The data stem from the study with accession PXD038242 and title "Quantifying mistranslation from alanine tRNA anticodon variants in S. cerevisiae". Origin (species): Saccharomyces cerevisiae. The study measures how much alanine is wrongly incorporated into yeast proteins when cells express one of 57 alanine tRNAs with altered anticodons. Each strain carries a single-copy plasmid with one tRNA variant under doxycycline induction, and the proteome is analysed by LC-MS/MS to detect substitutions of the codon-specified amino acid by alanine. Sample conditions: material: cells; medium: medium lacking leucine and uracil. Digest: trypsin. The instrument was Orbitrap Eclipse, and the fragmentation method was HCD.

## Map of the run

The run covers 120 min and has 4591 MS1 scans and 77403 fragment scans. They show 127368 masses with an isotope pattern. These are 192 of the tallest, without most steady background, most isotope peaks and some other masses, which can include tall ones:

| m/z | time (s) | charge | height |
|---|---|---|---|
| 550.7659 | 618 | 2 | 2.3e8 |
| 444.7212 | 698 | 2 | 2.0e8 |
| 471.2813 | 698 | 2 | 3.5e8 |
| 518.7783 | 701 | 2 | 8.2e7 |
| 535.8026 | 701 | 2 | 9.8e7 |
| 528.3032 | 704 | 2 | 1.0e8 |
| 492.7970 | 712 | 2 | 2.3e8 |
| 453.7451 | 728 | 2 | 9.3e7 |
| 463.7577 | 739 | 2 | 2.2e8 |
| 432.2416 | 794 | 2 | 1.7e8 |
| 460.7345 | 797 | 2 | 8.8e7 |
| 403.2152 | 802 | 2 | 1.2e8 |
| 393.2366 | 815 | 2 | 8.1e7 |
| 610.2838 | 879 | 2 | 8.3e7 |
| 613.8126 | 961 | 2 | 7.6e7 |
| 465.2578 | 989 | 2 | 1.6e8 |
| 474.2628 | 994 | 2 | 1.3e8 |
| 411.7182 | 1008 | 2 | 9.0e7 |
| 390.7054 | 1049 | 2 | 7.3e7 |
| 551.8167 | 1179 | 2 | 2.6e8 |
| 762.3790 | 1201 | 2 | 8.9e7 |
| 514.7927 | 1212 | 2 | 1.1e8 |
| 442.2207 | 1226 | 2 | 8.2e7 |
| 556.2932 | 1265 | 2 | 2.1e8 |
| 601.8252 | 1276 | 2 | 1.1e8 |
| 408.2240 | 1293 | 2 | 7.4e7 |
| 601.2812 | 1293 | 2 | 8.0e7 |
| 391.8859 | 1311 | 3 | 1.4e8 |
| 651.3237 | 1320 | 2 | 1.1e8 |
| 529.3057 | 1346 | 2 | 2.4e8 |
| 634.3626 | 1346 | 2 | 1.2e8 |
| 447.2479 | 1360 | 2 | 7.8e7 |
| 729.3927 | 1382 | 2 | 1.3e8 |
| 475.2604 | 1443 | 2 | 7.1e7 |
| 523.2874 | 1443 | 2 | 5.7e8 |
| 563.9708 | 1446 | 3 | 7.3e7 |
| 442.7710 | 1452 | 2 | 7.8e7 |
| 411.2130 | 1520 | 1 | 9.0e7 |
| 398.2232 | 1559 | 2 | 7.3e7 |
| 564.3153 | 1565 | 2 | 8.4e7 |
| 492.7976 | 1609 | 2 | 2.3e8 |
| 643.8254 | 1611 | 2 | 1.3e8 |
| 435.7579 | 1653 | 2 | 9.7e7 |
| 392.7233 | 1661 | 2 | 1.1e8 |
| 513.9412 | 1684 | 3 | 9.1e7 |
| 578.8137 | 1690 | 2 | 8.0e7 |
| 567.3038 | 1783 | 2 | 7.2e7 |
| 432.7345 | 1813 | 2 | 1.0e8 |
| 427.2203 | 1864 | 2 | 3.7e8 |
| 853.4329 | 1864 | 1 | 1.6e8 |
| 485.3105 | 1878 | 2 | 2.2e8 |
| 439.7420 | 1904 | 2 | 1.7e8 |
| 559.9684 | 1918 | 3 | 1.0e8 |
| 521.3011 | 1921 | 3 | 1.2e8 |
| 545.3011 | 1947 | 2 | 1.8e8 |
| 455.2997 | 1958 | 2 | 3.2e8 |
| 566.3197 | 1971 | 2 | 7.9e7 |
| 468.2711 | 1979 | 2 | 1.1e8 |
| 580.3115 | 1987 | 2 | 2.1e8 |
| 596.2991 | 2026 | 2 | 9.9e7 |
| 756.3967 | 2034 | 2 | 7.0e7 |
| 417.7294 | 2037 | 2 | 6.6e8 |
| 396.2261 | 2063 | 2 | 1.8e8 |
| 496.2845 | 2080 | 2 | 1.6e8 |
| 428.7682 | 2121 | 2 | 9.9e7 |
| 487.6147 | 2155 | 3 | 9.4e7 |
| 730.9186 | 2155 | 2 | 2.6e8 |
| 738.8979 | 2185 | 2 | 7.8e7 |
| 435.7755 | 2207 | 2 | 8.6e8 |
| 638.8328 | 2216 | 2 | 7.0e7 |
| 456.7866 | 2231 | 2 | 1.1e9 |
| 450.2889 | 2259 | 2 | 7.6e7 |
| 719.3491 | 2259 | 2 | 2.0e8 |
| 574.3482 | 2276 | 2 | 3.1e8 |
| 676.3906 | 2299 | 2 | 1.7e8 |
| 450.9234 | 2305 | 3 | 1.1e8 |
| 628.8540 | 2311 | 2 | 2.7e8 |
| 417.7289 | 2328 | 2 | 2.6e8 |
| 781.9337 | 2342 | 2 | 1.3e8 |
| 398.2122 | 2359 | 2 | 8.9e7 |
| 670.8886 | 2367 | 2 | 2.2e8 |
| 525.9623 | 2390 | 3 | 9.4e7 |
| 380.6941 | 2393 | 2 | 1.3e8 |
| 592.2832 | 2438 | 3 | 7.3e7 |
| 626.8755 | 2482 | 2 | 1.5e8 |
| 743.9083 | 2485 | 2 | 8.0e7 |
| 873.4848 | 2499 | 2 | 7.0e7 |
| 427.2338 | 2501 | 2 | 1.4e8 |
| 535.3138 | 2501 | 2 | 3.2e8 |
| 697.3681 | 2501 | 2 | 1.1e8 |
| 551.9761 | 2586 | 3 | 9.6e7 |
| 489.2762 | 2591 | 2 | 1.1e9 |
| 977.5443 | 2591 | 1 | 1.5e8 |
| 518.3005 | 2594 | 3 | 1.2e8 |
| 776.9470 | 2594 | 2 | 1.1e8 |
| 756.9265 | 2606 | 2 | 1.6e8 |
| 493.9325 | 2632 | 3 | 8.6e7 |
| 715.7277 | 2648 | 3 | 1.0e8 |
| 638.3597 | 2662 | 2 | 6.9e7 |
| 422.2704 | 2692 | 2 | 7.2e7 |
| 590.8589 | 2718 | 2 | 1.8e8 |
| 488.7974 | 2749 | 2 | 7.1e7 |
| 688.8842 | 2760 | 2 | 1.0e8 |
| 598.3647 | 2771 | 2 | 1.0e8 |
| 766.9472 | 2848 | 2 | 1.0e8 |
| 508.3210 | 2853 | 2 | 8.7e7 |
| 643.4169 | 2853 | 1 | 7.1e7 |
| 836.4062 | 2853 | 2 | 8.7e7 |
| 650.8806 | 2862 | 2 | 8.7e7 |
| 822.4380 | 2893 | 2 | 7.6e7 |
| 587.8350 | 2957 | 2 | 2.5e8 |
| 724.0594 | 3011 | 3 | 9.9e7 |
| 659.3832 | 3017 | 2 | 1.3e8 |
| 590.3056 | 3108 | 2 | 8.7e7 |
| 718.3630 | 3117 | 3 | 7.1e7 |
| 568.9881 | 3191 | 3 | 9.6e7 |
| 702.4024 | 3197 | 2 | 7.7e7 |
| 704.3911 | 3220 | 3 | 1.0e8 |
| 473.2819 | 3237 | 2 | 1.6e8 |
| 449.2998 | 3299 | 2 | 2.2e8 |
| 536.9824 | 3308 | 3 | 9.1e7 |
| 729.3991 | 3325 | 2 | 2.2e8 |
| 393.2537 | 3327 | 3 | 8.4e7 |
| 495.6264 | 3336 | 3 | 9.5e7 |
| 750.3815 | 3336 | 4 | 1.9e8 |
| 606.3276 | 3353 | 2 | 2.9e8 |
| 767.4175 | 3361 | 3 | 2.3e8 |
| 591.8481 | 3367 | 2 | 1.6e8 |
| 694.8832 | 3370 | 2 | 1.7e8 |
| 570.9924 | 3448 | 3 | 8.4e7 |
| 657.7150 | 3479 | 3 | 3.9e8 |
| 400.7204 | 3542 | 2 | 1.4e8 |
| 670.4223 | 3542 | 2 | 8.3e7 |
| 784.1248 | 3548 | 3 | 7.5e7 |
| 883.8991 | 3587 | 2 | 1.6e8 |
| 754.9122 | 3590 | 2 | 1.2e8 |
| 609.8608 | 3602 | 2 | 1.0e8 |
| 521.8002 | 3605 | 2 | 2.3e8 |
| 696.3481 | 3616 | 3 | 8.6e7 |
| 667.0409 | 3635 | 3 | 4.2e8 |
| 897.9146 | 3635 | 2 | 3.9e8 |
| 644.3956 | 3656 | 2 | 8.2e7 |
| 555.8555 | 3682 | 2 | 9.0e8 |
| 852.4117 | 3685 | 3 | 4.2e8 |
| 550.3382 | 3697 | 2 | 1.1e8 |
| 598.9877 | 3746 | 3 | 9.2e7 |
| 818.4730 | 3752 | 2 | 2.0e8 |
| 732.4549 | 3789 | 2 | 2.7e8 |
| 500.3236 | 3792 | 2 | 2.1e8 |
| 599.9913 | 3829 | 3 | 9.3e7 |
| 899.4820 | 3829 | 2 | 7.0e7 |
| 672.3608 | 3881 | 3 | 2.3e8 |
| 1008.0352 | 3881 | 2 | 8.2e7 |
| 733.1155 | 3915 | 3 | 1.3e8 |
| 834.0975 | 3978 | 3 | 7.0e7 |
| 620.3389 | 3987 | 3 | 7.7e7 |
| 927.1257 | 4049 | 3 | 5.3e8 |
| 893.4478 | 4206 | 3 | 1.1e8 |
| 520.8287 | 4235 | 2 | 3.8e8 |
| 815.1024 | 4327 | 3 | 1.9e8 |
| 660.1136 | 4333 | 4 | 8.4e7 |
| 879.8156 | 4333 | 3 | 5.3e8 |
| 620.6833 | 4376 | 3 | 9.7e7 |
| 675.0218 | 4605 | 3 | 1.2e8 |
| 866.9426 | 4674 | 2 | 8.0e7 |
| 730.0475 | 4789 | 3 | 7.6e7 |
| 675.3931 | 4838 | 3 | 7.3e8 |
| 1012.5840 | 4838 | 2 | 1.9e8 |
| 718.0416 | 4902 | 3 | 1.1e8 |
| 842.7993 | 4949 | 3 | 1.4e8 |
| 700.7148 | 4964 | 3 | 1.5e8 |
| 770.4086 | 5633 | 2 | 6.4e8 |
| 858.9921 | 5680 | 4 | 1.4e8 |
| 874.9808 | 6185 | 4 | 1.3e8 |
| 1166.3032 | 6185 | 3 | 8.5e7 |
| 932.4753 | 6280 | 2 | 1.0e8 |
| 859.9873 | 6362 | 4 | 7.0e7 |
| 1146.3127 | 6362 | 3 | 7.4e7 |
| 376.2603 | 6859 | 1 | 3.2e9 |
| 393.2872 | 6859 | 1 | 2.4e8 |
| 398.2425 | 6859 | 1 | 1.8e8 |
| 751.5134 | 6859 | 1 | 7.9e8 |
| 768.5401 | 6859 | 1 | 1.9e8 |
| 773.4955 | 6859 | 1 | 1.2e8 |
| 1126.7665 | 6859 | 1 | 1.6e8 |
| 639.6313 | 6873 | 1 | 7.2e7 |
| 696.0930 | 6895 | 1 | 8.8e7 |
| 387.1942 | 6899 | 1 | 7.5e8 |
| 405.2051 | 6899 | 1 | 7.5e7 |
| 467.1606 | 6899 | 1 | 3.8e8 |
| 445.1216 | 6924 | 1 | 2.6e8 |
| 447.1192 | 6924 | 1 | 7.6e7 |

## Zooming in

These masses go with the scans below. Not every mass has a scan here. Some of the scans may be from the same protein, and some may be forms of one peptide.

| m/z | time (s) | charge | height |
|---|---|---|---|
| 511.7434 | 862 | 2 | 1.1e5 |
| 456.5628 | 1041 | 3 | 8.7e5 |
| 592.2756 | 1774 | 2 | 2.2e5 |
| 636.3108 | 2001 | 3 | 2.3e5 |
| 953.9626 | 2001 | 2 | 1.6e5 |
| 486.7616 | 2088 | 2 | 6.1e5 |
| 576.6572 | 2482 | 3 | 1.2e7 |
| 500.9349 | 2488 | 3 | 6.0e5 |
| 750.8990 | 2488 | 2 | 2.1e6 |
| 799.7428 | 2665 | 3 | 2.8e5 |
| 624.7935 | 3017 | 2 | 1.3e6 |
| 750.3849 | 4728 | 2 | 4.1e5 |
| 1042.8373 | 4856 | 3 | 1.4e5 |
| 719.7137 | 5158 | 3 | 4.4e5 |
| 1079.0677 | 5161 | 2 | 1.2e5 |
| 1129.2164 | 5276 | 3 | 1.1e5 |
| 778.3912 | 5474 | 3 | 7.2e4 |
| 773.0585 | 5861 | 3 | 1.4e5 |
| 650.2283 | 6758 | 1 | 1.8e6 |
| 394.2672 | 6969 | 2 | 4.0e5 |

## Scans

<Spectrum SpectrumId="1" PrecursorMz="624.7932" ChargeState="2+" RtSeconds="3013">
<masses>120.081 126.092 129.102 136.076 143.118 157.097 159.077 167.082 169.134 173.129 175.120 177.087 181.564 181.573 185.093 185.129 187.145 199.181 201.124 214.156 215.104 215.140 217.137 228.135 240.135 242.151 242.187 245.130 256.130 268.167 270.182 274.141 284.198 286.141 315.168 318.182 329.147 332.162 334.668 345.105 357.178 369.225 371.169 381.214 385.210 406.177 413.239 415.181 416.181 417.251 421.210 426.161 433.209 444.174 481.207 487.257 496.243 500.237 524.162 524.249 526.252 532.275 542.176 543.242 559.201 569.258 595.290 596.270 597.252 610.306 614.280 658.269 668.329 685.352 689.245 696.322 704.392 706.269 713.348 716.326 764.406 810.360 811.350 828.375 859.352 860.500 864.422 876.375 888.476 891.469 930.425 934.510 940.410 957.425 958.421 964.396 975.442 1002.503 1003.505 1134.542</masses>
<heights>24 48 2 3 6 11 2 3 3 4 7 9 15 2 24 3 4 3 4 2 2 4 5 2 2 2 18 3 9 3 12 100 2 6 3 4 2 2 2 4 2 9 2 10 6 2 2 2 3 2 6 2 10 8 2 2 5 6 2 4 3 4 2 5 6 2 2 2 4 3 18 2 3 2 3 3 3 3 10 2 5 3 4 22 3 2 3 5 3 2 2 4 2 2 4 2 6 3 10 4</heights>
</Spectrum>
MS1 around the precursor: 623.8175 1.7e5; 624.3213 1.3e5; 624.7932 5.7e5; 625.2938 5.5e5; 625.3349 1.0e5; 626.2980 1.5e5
ID: K[Acetyl]VDDNVDFPSA
How sure: 99%
Protein: 26S proteasome regulatory subunit RPN2 (RPN2, P32565)
Annotation: 120.081 (imm(F)); 126.092 (imm(K(ac)-NH3)); 143.118 (a1); 157.097 (PS-CO internal); 159.077 (y2-H2O); 167.082 (PS-H2O internal); 177.087 (y2); 185.093 (PS internal); 215.104 (VD internal); 242.187 (a2); 245.130 (FP internal); 256.130 (y3-H2O); 270.182 (b2); 274.141 (y3); 329.147 (DNV internal); 332.162 (FPS internal); 345.105 (DDN internal); 357.178 (b6(2+)); 385.210 (b3); 406.177 (b7-NH3(2+)); 421.210 (y4); 444.174 (VDDN internal); 500.237 (b4); 596.270 (b5-H2O); 597.252 (b5-NH3); 614.280 (b5); 685.352 (a6); 696.322 (b6-NH3); 713.348 (b6); 810.360 (b7-H2O); 811.350 (b7-NH3); 828.375 (b7); 957.425 (b8-H2O); 958.421 (b8-NH3); 975.442 (b8)

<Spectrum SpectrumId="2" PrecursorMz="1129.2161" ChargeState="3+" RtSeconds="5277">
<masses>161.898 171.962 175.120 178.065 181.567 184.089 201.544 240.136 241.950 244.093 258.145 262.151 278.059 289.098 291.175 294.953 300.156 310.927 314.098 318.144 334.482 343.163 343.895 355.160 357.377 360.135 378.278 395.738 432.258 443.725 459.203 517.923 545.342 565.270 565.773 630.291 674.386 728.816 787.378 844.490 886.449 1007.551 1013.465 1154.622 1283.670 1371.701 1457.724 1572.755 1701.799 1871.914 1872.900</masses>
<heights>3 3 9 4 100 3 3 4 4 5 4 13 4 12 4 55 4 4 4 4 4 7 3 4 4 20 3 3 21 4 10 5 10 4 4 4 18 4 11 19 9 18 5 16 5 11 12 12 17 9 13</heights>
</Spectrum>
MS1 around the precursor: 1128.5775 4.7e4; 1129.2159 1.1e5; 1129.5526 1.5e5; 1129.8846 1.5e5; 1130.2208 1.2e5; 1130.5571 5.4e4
ID: C[Carbamidomethyl]QAVLSGAVNEVSAQGLEDSSEFYK[Acetyl]EIK[Acetyl]SR
How sure: 90%
Protein: Polyphosphatase (PPX1, P38698)
Annotation: 175.120 (y1); 240.136 (K[Acetyl]S-H2O internal); 244.093 (NE internal); 258.145 (K[Acetyl]S internal); 262.151 (y2); 289.098 (b2); 300.156 (K[Acetyl]E internal); 343.163 (VNE internal); 360.135 (b3); 432.258 (y3); 459.203 (b4); 545.342 (y4); 674.386 (y5); 787.378 (b8); 844.490 (y6); 886.449 (b9); 1007.551 (y7); 1154.622 (y8); 1283.670 (y9); 1457.724 (y11); 1572.755 (y12); 1701.799 (y13); 1871.914 (y15)

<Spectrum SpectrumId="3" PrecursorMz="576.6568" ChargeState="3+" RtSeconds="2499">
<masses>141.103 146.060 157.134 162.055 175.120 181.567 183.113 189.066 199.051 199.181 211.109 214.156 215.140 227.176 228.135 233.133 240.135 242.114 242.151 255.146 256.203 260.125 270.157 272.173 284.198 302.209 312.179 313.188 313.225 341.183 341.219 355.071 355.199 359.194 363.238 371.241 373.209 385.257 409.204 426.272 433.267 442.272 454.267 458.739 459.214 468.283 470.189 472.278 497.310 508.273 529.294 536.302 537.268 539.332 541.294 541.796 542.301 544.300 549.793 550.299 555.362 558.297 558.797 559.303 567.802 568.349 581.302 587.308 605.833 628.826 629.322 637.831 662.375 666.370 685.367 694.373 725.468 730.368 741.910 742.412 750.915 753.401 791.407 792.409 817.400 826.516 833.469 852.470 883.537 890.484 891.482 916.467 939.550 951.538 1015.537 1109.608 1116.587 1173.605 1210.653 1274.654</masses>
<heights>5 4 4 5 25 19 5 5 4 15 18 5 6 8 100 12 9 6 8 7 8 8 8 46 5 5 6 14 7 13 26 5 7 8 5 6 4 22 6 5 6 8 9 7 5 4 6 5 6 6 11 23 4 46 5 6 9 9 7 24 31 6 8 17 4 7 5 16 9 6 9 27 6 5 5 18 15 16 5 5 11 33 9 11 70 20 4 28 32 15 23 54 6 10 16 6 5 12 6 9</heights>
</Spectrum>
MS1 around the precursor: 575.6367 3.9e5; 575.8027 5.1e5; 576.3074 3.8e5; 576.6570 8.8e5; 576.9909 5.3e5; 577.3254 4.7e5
ID: no peptide assigned

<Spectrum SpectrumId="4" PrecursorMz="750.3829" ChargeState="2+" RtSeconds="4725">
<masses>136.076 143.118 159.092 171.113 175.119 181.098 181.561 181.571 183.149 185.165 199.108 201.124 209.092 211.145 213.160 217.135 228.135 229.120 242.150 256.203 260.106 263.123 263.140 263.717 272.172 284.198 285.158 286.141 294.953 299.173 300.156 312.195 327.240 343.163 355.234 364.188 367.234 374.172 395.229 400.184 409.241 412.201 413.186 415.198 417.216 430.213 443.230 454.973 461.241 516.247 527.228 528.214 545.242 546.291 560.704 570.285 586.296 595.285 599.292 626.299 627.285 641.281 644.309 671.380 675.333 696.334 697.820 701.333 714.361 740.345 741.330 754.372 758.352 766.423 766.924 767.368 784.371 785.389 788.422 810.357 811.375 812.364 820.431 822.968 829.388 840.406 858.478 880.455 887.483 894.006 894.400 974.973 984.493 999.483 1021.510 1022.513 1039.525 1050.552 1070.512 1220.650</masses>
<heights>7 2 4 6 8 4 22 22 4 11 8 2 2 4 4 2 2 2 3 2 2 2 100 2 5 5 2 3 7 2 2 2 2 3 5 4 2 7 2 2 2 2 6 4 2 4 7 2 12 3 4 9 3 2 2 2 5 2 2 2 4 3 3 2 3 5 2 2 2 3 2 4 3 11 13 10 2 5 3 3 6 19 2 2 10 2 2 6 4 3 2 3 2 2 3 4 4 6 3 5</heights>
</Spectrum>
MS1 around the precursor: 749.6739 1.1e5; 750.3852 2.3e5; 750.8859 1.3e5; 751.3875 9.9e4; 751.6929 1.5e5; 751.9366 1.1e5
ID: QMK[Acetyl]DVNAPLPTPF
How sure: 99%
Protein: 26S proteasome regulatory subunit RPN2 (RPN2, P32565)
Annotation: 143.118 (imm(K(ac))); 171.113 (PT-CO internal); 181.098 (PT-H2O internal); 183.149 (PL-CO internal); 199.108 (PT internal); 211.145 (PL internal); 260.106 (b2); 263.140 (y2); 285.158 (VNA internal); 286.141 (K[Acetyl]D internal); 312.195 (LPT internal); 364.188 (y3); 400.184 (DVNA internal); 412.201 (b3-H2O); 413.186 (b3-NH3); 415.198 (b7(2+)); 430.213 (b3); 443.230 (y4-H2O); 461.241 (y4); 516.247 (MK[Acetyl]DV internal); 527.228 (b4-H2O); 528.214 (b4-NH3); 545.242 (b4); 626.299 (b5-H2O); 627.285 (b5-NH3); 644.309 (b5); 671.380 (y6); 740.345 (b6-H2O); 741.330 (b6-NH3); 758.352 (b6); 811.375 (b7-H2O); 812.364 (b7-NH3); 829.388 (b7); 1021.510 (b9-H2O); 1022.513 (b9-H2O M+1); 1039.525 (b9)

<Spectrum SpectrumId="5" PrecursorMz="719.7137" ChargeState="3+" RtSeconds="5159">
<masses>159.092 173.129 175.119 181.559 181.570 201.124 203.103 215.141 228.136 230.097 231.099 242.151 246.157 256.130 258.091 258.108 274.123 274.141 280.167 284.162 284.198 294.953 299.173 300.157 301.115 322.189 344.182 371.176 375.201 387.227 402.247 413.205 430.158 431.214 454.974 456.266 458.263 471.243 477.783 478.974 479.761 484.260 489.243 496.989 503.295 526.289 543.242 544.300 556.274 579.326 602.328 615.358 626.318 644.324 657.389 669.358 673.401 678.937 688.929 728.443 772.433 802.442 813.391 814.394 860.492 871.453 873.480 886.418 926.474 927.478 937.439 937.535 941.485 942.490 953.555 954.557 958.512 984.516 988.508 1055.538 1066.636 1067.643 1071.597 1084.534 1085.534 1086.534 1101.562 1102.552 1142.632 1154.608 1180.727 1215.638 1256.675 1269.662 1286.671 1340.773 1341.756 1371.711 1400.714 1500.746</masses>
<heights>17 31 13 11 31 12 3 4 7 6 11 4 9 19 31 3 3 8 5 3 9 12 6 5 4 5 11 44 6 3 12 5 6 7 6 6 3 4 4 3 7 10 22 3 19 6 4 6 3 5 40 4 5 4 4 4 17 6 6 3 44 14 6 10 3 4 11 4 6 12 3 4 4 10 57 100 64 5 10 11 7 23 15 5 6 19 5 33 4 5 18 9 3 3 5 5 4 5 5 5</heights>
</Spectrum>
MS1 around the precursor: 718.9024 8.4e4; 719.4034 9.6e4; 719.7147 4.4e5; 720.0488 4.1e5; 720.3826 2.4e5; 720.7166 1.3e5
ID: TVTEIIEDNALWK[Acetyl]LNEAR
How sure: 99%
Protein: Resistance to glucose repression protein 1 (REG1, Q00816)
Annotation: 159.092 (imm(W)); 173.129 (a2); 175.119 (y1); 201.124 (b2); 246.157 (y2); 284.162 (b3-H2O); 299.173 (NAL internal); 301.115 (DNA internal); 344.182 (TEI internal); 375.201 (y3); 413.205 (b4-H2O); 430.158 (EDNA internal); 431.214 (b4); 471.243 (y7-NH3(2+)); 479.761 (y7(2+)); 489.243 (y4); 526.289 (b5-H2O); 544.300 (b5); 602.328 (y5); 657.389 (b6); 772.433 (y6); 941.485 (y7-NH3); 958.512 (y7); 1071.597 (y8); 1086.534 (b10); 1142.632 (y9); 1256.675 (y10); 1371.711 (y11); 1500.746 (y12)

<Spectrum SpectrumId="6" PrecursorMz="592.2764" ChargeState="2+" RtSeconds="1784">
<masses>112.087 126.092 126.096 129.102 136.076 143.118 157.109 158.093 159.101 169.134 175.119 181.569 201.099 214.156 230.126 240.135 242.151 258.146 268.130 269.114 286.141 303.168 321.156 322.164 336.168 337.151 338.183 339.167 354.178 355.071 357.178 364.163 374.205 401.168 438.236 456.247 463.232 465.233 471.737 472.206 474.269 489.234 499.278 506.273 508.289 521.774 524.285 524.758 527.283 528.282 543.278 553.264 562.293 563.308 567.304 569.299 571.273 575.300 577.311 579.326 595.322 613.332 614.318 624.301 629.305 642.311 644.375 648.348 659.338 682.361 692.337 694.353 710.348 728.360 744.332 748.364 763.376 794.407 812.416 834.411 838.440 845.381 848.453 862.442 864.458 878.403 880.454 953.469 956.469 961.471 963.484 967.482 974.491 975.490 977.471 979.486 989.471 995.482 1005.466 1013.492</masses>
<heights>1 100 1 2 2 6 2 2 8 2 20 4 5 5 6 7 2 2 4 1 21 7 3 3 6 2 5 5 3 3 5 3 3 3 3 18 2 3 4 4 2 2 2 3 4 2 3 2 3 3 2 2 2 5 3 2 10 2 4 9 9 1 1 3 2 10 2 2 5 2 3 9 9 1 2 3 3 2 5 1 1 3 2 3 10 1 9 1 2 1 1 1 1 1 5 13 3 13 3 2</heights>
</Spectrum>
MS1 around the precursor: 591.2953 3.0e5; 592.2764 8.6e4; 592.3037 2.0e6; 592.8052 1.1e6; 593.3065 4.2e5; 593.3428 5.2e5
ID: K[Acetyl]DVDAAYM[Oxidation]GR
How sure: 30%
Alternatives: EDVEDASVYR via the M+1 peak (prob. 5%); something else (prob. 65%)
The fragments do not clearly separate these candidates.
Annotation for the first candidate: 112.087 (imm(R-NH3)); 126.092 (imm(K(ac)-NH3)); 136.076 (imm(Y)); 143.118 (a1); 157.109 (y1-H2O); 158.093 (y1-NH3); 175.119 (y1); 258.146 (a2); 268.130 (b2-H2O); 269.114 (b2-NH3); 286.141 (b2); 543.278 (a5); 553.264 (b5-H2O); 571.273 (b5); 614.318 (a6); 624.301 (b6-H2O); 642.311 (b6); 834.411 (y8-CH4SO)

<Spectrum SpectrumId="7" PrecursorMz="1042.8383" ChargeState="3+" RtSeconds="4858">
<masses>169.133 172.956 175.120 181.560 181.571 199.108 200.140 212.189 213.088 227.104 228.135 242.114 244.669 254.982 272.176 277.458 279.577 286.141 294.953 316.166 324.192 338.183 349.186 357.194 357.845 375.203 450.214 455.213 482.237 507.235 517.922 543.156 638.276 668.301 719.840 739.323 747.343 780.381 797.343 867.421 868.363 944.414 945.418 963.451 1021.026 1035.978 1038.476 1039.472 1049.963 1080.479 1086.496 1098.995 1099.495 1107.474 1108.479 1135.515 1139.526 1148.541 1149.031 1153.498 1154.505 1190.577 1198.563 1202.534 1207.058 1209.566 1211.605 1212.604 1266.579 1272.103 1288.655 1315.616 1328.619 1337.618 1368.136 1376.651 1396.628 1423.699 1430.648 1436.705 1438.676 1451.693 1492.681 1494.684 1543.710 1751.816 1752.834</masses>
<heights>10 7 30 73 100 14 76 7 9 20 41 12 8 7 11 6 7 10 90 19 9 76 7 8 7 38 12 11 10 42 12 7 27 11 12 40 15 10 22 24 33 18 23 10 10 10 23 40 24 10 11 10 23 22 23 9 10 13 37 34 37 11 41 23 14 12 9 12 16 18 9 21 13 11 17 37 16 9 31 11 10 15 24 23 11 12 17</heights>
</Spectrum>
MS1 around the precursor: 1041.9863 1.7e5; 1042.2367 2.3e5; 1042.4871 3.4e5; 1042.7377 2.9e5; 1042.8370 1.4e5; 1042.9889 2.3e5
ID: NLFPGSVFNNK[Acetyl]DHAIDLYGDSVEVDYR
How sure: 99%
Protein: GPI-anchor transamidase (GPI8, P49018)
Annotation: 175.120 (y1); 200.140 (a2); 228.135 (b2); 242.114 (PGS internal); 338.183 (y2); 357.194 (b3-H2O); 375.203 (b3); 780.381 (y6); 867.421 (y7); 1039.472 (y9); 1202.534 (y10); 1315.616 (y11); 1368.136 (y24-NH3(2+)); 1376.651 (y24(2+)); 1430.648 (y12); 1543.710 (y13); 1751.816 (y15); 1752.834 (y15 M+1)

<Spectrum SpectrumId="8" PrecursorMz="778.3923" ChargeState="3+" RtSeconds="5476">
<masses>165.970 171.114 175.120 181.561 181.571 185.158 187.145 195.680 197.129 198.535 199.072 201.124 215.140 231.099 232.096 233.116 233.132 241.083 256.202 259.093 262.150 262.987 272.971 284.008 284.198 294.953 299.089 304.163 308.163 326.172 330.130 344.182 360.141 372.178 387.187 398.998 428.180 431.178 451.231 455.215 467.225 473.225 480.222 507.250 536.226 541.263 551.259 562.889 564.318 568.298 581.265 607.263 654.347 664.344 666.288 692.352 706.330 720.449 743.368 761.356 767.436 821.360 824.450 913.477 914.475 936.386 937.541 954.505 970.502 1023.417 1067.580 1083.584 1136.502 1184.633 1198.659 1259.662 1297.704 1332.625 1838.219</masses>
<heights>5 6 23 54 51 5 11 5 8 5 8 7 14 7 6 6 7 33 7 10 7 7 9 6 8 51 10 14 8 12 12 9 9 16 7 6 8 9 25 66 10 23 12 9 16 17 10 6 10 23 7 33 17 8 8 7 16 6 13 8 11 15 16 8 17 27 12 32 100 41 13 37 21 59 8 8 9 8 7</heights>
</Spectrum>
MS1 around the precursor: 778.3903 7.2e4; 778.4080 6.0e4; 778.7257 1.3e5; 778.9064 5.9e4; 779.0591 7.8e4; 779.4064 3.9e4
ID: LGIPDSQIILM[Oxidation]LSDDVAC[Carbamidomethyl]NSR
How sure: 99%
Protein: GPI-anchor transamidase (GPI8, P49018)
Annotation: 171.114 (b2); 175.120 (y1); 256.202 (a3); 262.150 (y2); 284.198 (b3); 536.226 (y4); 607.263 (y5); 706.330 (y6); 821.360 (y7); 824.450 (b8); 936.386 (y8); 937.541 (b9); 1023.417 (y9); 1136.502 (y10); 1332.625 (y12-CH4SO)

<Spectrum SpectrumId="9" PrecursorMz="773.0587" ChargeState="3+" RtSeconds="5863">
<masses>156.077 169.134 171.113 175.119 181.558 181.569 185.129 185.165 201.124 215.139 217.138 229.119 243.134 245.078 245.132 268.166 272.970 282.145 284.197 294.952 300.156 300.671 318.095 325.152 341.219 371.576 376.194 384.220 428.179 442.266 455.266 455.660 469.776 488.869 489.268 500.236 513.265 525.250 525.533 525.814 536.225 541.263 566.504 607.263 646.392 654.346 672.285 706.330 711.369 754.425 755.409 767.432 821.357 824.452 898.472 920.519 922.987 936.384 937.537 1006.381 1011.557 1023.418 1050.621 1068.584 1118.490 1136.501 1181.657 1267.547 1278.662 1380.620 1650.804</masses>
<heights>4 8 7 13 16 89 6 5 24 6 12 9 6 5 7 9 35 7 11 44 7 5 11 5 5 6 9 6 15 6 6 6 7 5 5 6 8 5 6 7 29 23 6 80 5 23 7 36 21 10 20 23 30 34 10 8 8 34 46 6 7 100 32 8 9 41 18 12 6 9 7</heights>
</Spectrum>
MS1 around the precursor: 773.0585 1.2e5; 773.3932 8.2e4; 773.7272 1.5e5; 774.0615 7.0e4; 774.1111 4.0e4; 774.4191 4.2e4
Compared with scan 8, this peptide measures about 16.00 Da lighter. Recurring here: that scan's y1, y4, y5, y6, y7, y8, y9 and y10.
ID: LGIPDSQIILMLSDDVAC[Carbamidomethyl]NSR
How sure: 99%
Protein: GPI-anchor transamidase (GPI8, P49018)
Annotation: 171.113 (b2); 175.119 (y1); 201.124 (LS internal); 217.138 (LM-CO internal); 245.132 (LM internal); 268.166 (GIP internal); 284.197 (b3); 318.095 (SDD internal); 376.194 (y3); 428.179 (PDSQ internal); 442.266 (SQII internal); 536.225 (y4); 541.263 (PDSQI internal); 607.263 (y5); 654.346 (PDSQII internal); 706.330 (y6); 711.369 (b7); 821.357 (y7); 824.452 (b8); 936.384 (y8); 937.537 (b9); 1006.381 (y9-NH3); 1023.418 (y9); 1050.621 (b10); 1118.490 (y10-H2O); 1136.501 (y10); 1181.657 (b11); 1267.547 (y11); 1380.620 (y12)

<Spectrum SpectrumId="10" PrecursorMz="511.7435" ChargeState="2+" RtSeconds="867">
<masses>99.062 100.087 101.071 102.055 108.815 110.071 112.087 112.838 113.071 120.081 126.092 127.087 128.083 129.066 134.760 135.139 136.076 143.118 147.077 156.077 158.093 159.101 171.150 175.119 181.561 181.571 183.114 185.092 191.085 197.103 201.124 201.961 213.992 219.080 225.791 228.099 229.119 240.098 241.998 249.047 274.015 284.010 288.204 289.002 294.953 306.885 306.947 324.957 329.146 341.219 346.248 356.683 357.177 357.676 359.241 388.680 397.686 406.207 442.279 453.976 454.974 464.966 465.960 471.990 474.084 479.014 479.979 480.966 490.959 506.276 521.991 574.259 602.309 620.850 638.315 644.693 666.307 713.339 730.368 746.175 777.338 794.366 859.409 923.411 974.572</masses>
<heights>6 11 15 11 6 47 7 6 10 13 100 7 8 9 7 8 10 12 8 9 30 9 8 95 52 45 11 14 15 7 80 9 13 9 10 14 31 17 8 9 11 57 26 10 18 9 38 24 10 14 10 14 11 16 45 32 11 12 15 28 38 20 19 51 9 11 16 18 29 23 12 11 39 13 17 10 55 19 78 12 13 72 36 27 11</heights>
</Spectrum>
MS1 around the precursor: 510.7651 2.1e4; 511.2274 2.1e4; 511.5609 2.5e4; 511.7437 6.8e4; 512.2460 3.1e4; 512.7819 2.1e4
ID: VEQC[Carbamidomethyl]M[Oxidation]ALR
How sure: 99%
Protein: Resistance to glucose repression protein 1 (REG1, Q00816)
Annotation: 101.071 (imm(Q)); 102.055 (imm(E)); 112.087 (imm(R-NH3)); 158.093 (y1-NH3); 175.119 (y1); 201.124 (a2); 229.119 (b2); 288.204 (y2); 357.177 (b3); 359.241 (y3); 397.686 (y6(2+)); 442.279 (y4-CH4SO); 506.276 (y4); 602.309 (y5-CH4SO); 666.307 (y5); 730.368 (y6-CH4SO); 777.338 (y6-NH3); 794.366 (y6); 859.409 (y7-CH4SO); 923.411 (y7)

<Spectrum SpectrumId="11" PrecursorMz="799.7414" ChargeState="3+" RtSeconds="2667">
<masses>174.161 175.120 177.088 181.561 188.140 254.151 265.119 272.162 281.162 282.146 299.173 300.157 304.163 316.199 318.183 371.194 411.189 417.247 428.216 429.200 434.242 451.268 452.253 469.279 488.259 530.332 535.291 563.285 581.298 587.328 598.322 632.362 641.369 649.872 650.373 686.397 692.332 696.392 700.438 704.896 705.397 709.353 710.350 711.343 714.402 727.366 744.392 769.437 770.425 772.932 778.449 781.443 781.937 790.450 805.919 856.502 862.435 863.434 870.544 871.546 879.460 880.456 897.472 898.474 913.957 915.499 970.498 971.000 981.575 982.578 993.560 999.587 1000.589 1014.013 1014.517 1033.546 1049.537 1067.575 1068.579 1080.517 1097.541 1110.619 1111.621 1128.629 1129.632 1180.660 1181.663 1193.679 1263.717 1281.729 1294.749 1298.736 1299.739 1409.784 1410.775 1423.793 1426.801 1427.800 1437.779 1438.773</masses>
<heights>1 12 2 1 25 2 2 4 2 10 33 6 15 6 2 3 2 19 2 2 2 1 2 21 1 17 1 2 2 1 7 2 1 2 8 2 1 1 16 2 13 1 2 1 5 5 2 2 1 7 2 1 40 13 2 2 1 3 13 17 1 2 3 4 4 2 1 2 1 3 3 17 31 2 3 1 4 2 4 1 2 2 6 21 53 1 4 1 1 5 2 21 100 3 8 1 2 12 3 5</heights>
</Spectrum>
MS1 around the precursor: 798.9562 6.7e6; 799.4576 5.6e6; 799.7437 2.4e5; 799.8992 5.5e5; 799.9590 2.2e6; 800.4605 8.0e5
ID: K[Acetyl]EASLTDSSNESLHK[Acetyl]VVQNAR
How sure: 40%
Alternatives: something else (prob. 60%)
Protein: Resistance to glucose repression protein 1 (REG1, Q00816), if the peptide is right
Annotation: 175.120 (y1); 272.162 (a2); 282.146 (b2-H2O); 300.157 (b2); 371.194 (b3); 429.200 (b8-NH3(2+)); 488.259 (y4); 587.328 (y5); 686.397 (y6); 805.919 (y14(2+)); 856.502 (y7); 863.434 (y15(2+)); 913.957 (y16(2+)); 970.498 (y17(2+)); 971.000 (y17(2+) M+1); 993.560 (y8); 1014.013 (y18(2+)); 1014.517 (y18(2+) M+1); 1049.537 (y19(2+)); 1193.679 (y10)

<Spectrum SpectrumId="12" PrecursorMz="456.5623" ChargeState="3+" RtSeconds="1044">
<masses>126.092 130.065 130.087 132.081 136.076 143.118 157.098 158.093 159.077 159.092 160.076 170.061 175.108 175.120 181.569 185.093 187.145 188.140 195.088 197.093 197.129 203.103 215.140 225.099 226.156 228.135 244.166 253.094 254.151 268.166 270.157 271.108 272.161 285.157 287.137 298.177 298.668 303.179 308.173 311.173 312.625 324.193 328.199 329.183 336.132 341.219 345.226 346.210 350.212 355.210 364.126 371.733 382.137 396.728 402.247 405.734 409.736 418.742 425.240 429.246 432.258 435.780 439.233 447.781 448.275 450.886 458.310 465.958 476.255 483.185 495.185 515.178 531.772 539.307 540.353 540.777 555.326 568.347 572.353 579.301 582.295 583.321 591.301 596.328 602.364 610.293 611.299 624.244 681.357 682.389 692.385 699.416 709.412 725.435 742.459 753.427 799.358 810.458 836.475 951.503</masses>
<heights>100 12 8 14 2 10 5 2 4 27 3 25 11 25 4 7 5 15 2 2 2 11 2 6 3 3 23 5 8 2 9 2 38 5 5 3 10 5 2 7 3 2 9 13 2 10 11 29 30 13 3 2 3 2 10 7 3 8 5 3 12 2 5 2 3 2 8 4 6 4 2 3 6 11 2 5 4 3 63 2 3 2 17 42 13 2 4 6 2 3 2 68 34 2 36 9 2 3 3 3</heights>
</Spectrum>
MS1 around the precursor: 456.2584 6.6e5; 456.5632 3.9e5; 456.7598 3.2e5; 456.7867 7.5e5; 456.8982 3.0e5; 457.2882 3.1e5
ID: WTEDHPK[Acetyl]SK[Acetyl]R
How sure: 90%
Protein: GPI-anchor transamidase (GPI8, P49018)
Annotation: 126.092 (imm(K(ac)-NH3)); 143.118 (imm(K(ac))); 158.093 (y1-NH3); 159.092 (imm(W)); 175.120 (y1); 328.199 (y2-NH3); 345.226 (y2); 350.212 (y5(2+)); 364.126 (EDH-H2O internal); 382.137 (EDH internal); 409.736 (y6-H2O(2+)); 418.742 (y6(2+)); 432.258 (y3); 450.886 (precursor-NH3(3+)); 476.255 (y7(2+)); 483.185 (TEDH internal); 531.772 (y8-H2O(2+)); 540.777 (y8(2+)); 582.295 (y9-H2O(2+)); 591.301 (y9(2+)); 602.364 (y4); 682.389 (y5-NH3); 699.416 (y5); 836.475 (y6); 951.503 (y7)

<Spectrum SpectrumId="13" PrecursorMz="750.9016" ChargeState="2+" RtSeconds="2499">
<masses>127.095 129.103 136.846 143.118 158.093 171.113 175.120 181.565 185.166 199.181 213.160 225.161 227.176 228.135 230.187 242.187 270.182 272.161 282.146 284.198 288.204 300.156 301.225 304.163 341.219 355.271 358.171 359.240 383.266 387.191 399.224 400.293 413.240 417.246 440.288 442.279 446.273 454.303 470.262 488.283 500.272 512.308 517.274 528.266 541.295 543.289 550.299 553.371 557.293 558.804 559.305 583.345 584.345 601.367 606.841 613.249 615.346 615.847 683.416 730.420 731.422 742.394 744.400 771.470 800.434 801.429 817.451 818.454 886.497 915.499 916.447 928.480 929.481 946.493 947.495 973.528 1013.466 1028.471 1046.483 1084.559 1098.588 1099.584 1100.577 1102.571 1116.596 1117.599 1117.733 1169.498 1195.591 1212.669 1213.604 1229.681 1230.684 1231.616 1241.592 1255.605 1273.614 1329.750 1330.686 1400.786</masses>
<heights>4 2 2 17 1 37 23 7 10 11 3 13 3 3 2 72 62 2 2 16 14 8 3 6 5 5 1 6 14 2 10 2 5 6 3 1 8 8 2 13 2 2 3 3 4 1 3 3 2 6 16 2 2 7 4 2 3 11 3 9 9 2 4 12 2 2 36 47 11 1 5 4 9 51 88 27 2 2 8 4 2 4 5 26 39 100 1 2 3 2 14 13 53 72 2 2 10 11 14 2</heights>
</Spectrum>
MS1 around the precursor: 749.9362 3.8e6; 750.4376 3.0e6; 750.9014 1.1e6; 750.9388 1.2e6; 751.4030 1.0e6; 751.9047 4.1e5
ID: K[Acetyl]VEESDK[Acetyl]LAIER
How sure: 90%
Protein: Polyphosphatase (PPX1, P38698)
Annotation: 143.118 (a1); 158.093 (y1-NH3); 175.120 (y1); 242.187 (a2); 270.182 (b2); 304.163 (y2); 399.224 (b3); 417.246 (y3); 470.262 (DK[Acetyl]LA internal); 488.283 (y4); 500.272 (a4); 528.266 (b4); 584.345 (y5-NH3); 601.367 (y5); 742.394 (precursor-NH3(2+)); 771.470 (y6); 886.497 (y7); 973.528 (y8); 1084.559 (b9); 1102.571 (y9); 1213.604 (y10-H2O); 1231.616 (y10); 1330.686 (y11)

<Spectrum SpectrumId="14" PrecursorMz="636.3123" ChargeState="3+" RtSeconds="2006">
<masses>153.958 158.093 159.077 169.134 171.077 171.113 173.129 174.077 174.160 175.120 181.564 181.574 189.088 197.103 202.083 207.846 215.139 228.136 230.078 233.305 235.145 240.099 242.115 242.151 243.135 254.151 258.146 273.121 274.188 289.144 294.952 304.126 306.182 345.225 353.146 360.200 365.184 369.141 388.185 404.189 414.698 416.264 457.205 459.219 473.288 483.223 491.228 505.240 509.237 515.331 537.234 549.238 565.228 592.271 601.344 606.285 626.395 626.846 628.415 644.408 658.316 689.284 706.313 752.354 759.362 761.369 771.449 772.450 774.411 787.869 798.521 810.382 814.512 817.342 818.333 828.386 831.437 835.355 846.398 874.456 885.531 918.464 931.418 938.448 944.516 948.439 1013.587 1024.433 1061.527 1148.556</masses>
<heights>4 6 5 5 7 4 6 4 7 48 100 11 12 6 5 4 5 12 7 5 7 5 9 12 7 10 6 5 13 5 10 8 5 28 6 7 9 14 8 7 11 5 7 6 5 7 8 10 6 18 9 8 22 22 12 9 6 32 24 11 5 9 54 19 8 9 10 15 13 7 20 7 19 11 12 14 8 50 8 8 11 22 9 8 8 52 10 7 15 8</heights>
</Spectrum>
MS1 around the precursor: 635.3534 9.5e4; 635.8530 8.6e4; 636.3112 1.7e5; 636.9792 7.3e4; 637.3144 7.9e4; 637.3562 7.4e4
ID: STAQSNK[Acetyl]SILENSTNDR
How sure: 99%
Protein: Resistance to glucose repression protein 1 (REG1, Q00816)
Annotation: 158.093 (y1-NH3); 171.077 (b2-H2O); 175.120 (y1); 189.088 (b2); 242.115 (b3-H2O); 273.121 (y2-NH3); 388.185 (b4); 404.189 (y3); 414.698 (b8-H2O(2+)); 457.205 (b5-H2O); 459.219 (SNK[Acetyl]S internal); 505.240 (y4); 592.271 (y5); 689.284 (y6-NH3); 706.313 (y6); 759.362 (b7); 817.342 (y7-H2O); 818.333 (y7-NH3); 828.386 (b8-H2O); 835.355 (y7); 846.398 (b8); 931.418 (y8-NH3); 948.439 (y8); 1061.527 (y9); 1148.556 (y10)

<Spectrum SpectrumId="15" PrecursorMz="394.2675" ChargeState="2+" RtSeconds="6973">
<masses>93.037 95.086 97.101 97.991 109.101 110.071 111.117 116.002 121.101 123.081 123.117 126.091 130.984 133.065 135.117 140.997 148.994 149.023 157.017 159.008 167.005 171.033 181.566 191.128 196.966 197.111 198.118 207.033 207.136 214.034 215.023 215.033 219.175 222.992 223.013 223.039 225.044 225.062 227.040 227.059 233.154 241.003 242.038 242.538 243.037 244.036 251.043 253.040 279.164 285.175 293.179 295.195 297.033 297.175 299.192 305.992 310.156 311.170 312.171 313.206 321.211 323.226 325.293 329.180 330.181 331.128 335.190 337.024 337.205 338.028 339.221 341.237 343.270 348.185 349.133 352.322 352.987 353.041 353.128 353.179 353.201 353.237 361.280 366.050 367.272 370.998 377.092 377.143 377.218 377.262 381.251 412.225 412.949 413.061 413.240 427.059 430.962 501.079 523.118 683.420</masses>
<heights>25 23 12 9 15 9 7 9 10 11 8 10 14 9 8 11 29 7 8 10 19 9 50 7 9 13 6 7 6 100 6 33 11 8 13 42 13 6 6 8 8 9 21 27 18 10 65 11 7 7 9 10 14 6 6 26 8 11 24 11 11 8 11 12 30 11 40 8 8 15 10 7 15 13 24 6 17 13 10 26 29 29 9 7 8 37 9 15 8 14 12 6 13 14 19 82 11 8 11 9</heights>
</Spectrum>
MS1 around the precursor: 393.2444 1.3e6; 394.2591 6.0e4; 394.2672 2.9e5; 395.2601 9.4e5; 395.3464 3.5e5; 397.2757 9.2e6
ID: unassigned

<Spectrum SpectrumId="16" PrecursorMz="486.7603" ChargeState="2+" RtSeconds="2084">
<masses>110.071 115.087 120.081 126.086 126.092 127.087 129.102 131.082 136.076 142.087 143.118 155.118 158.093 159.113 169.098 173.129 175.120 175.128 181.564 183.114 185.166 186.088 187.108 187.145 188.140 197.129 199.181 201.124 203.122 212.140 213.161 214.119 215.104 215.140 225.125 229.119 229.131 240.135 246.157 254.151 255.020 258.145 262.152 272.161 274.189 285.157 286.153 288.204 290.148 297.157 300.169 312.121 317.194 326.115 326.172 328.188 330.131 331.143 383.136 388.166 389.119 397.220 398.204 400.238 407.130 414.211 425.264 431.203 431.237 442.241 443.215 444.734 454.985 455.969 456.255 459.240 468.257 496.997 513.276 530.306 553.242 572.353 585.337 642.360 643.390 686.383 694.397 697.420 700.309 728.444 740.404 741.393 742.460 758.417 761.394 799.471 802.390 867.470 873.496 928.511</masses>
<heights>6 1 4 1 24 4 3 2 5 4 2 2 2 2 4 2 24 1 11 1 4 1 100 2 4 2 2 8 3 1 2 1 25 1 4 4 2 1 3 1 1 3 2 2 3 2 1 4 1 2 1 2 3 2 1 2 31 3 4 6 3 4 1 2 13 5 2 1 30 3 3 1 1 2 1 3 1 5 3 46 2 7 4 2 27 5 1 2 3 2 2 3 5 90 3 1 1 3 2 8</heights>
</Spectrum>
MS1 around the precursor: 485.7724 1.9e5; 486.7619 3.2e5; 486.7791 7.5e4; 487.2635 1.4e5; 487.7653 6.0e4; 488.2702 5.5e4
ID: DVDLVNAAR
How sure: 99%
Protein: Resistance to glucose repression protein 1 (REG1, Q00816)
Annotation: 158.093 (y1-NH3); 175.120 (y1); 185.166 (LV-CO internal); 186.088 (NA internal); 187.108 (a2); 201.124 (DL-CO internal); 213.161 (LV internal); 214.119 (VN internal); 215.104 (b2); 229.119 (DL internal); 229.131 (y2-NH3); 246.157 (y2); 285.157 (VNA internal); 300.169 (y3-NH3); 312.121 (b3-H2O); 317.194 (y3); 328.188 (VDL internal); 330.131 (b3); 414.211 (y4-NH3); 431.237 (y4); 443.215 (b4); 513.276 (y5-NH3); 530.306 (y5); 643.390 (y6); 740.404 (y7-H2O); 741.393 (y7-NH3); 758.417 (y7)

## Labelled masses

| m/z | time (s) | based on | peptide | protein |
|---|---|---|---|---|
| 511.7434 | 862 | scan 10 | VEQC[Carbamidomethyl]M[Oxidation]ALR | REG1 |
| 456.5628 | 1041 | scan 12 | WTEDHPK[Acetyl]SK[Acetyl]R | GPI8 |
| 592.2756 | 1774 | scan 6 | K[Acetyl]DVDAAYM[Oxidation]GR (only a guess) | - |
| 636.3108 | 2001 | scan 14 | STAQSNK[Acetyl]SILENSTNDR | REG1 |
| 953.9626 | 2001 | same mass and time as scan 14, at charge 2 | STAQSNK[Acetyl]SILENSTNDR | REG1 |
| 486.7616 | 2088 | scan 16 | DVDLVNAAR | REG1 |
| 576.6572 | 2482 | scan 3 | unknown | - |
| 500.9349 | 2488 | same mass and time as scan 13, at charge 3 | K[Acetyl]VEESDK[Acetyl]LAIER | PPX1 |
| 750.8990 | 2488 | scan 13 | K[Acetyl]VEESDK[Acetyl]LAIER | PPX1 |
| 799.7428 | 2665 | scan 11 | K[Acetyl]EASLTDSSNESLHK[Acetyl]VVQNAR (only a guess) | REG1, if the peptide is right |
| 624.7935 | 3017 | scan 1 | K[Acetyl]VDDNVDFPSA | RPN2 |
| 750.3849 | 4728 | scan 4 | QMK[Acetyl]DVNAPLPTPF | RPN2 |
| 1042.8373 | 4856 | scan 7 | NLFPGSVFNNK[Acetyl]DHAIDLYGDSVEVDYR | GPI8 |
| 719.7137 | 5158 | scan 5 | TVTEIIEDNALWK[Acetyl]LNEAR | REG1 |
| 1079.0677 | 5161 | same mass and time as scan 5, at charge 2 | TVTEIIEDNALWK[Acetyl]LNEAR | REG1 |
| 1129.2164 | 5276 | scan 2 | C[Carbamidomethyl]QAVLSGAVNEVSAQGLEDSSEFYK[Acetyl]EIK[Acetyl]SR | PPX1 |
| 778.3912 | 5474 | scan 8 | LGIPDSQIILM[Oxidation]LSDDVAC[Carbamidomethyl]NSR | GPI8 |
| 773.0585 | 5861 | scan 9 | LGIPDSQIILMLSDDVAC[Carbamidomethyl]NSR | GPI8 |
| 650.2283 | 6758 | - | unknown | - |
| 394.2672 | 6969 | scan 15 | unknown | - |

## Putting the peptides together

- Scans 1 and 4: 2 peptides of 26S proteasome regulatory subunit RPN2 (RPN2, P32565). These scans cover residues 922-945 of its 945 residues.
- Scans 2 and 13: 2 peptides of Polyphosphatase (PPX1, P38698). These scans cover residues 209-250 of its 397 residues.
- Scans 5, 10, 14 and 16: 4 peptides of Resistance to glucose repression protein 1 (REG1, Q00816). These scans cover residues 185-193, 284-301, 395-411 and 472-479 of its 1014 residues. Scan 11 may belong here too.
- Scans 7, 8, 9 and 12: 3 peptides of GPI-anchor transamidase (GPI8, P49018). These scans cover residues 68-115 and 132-141 of its 411 residues.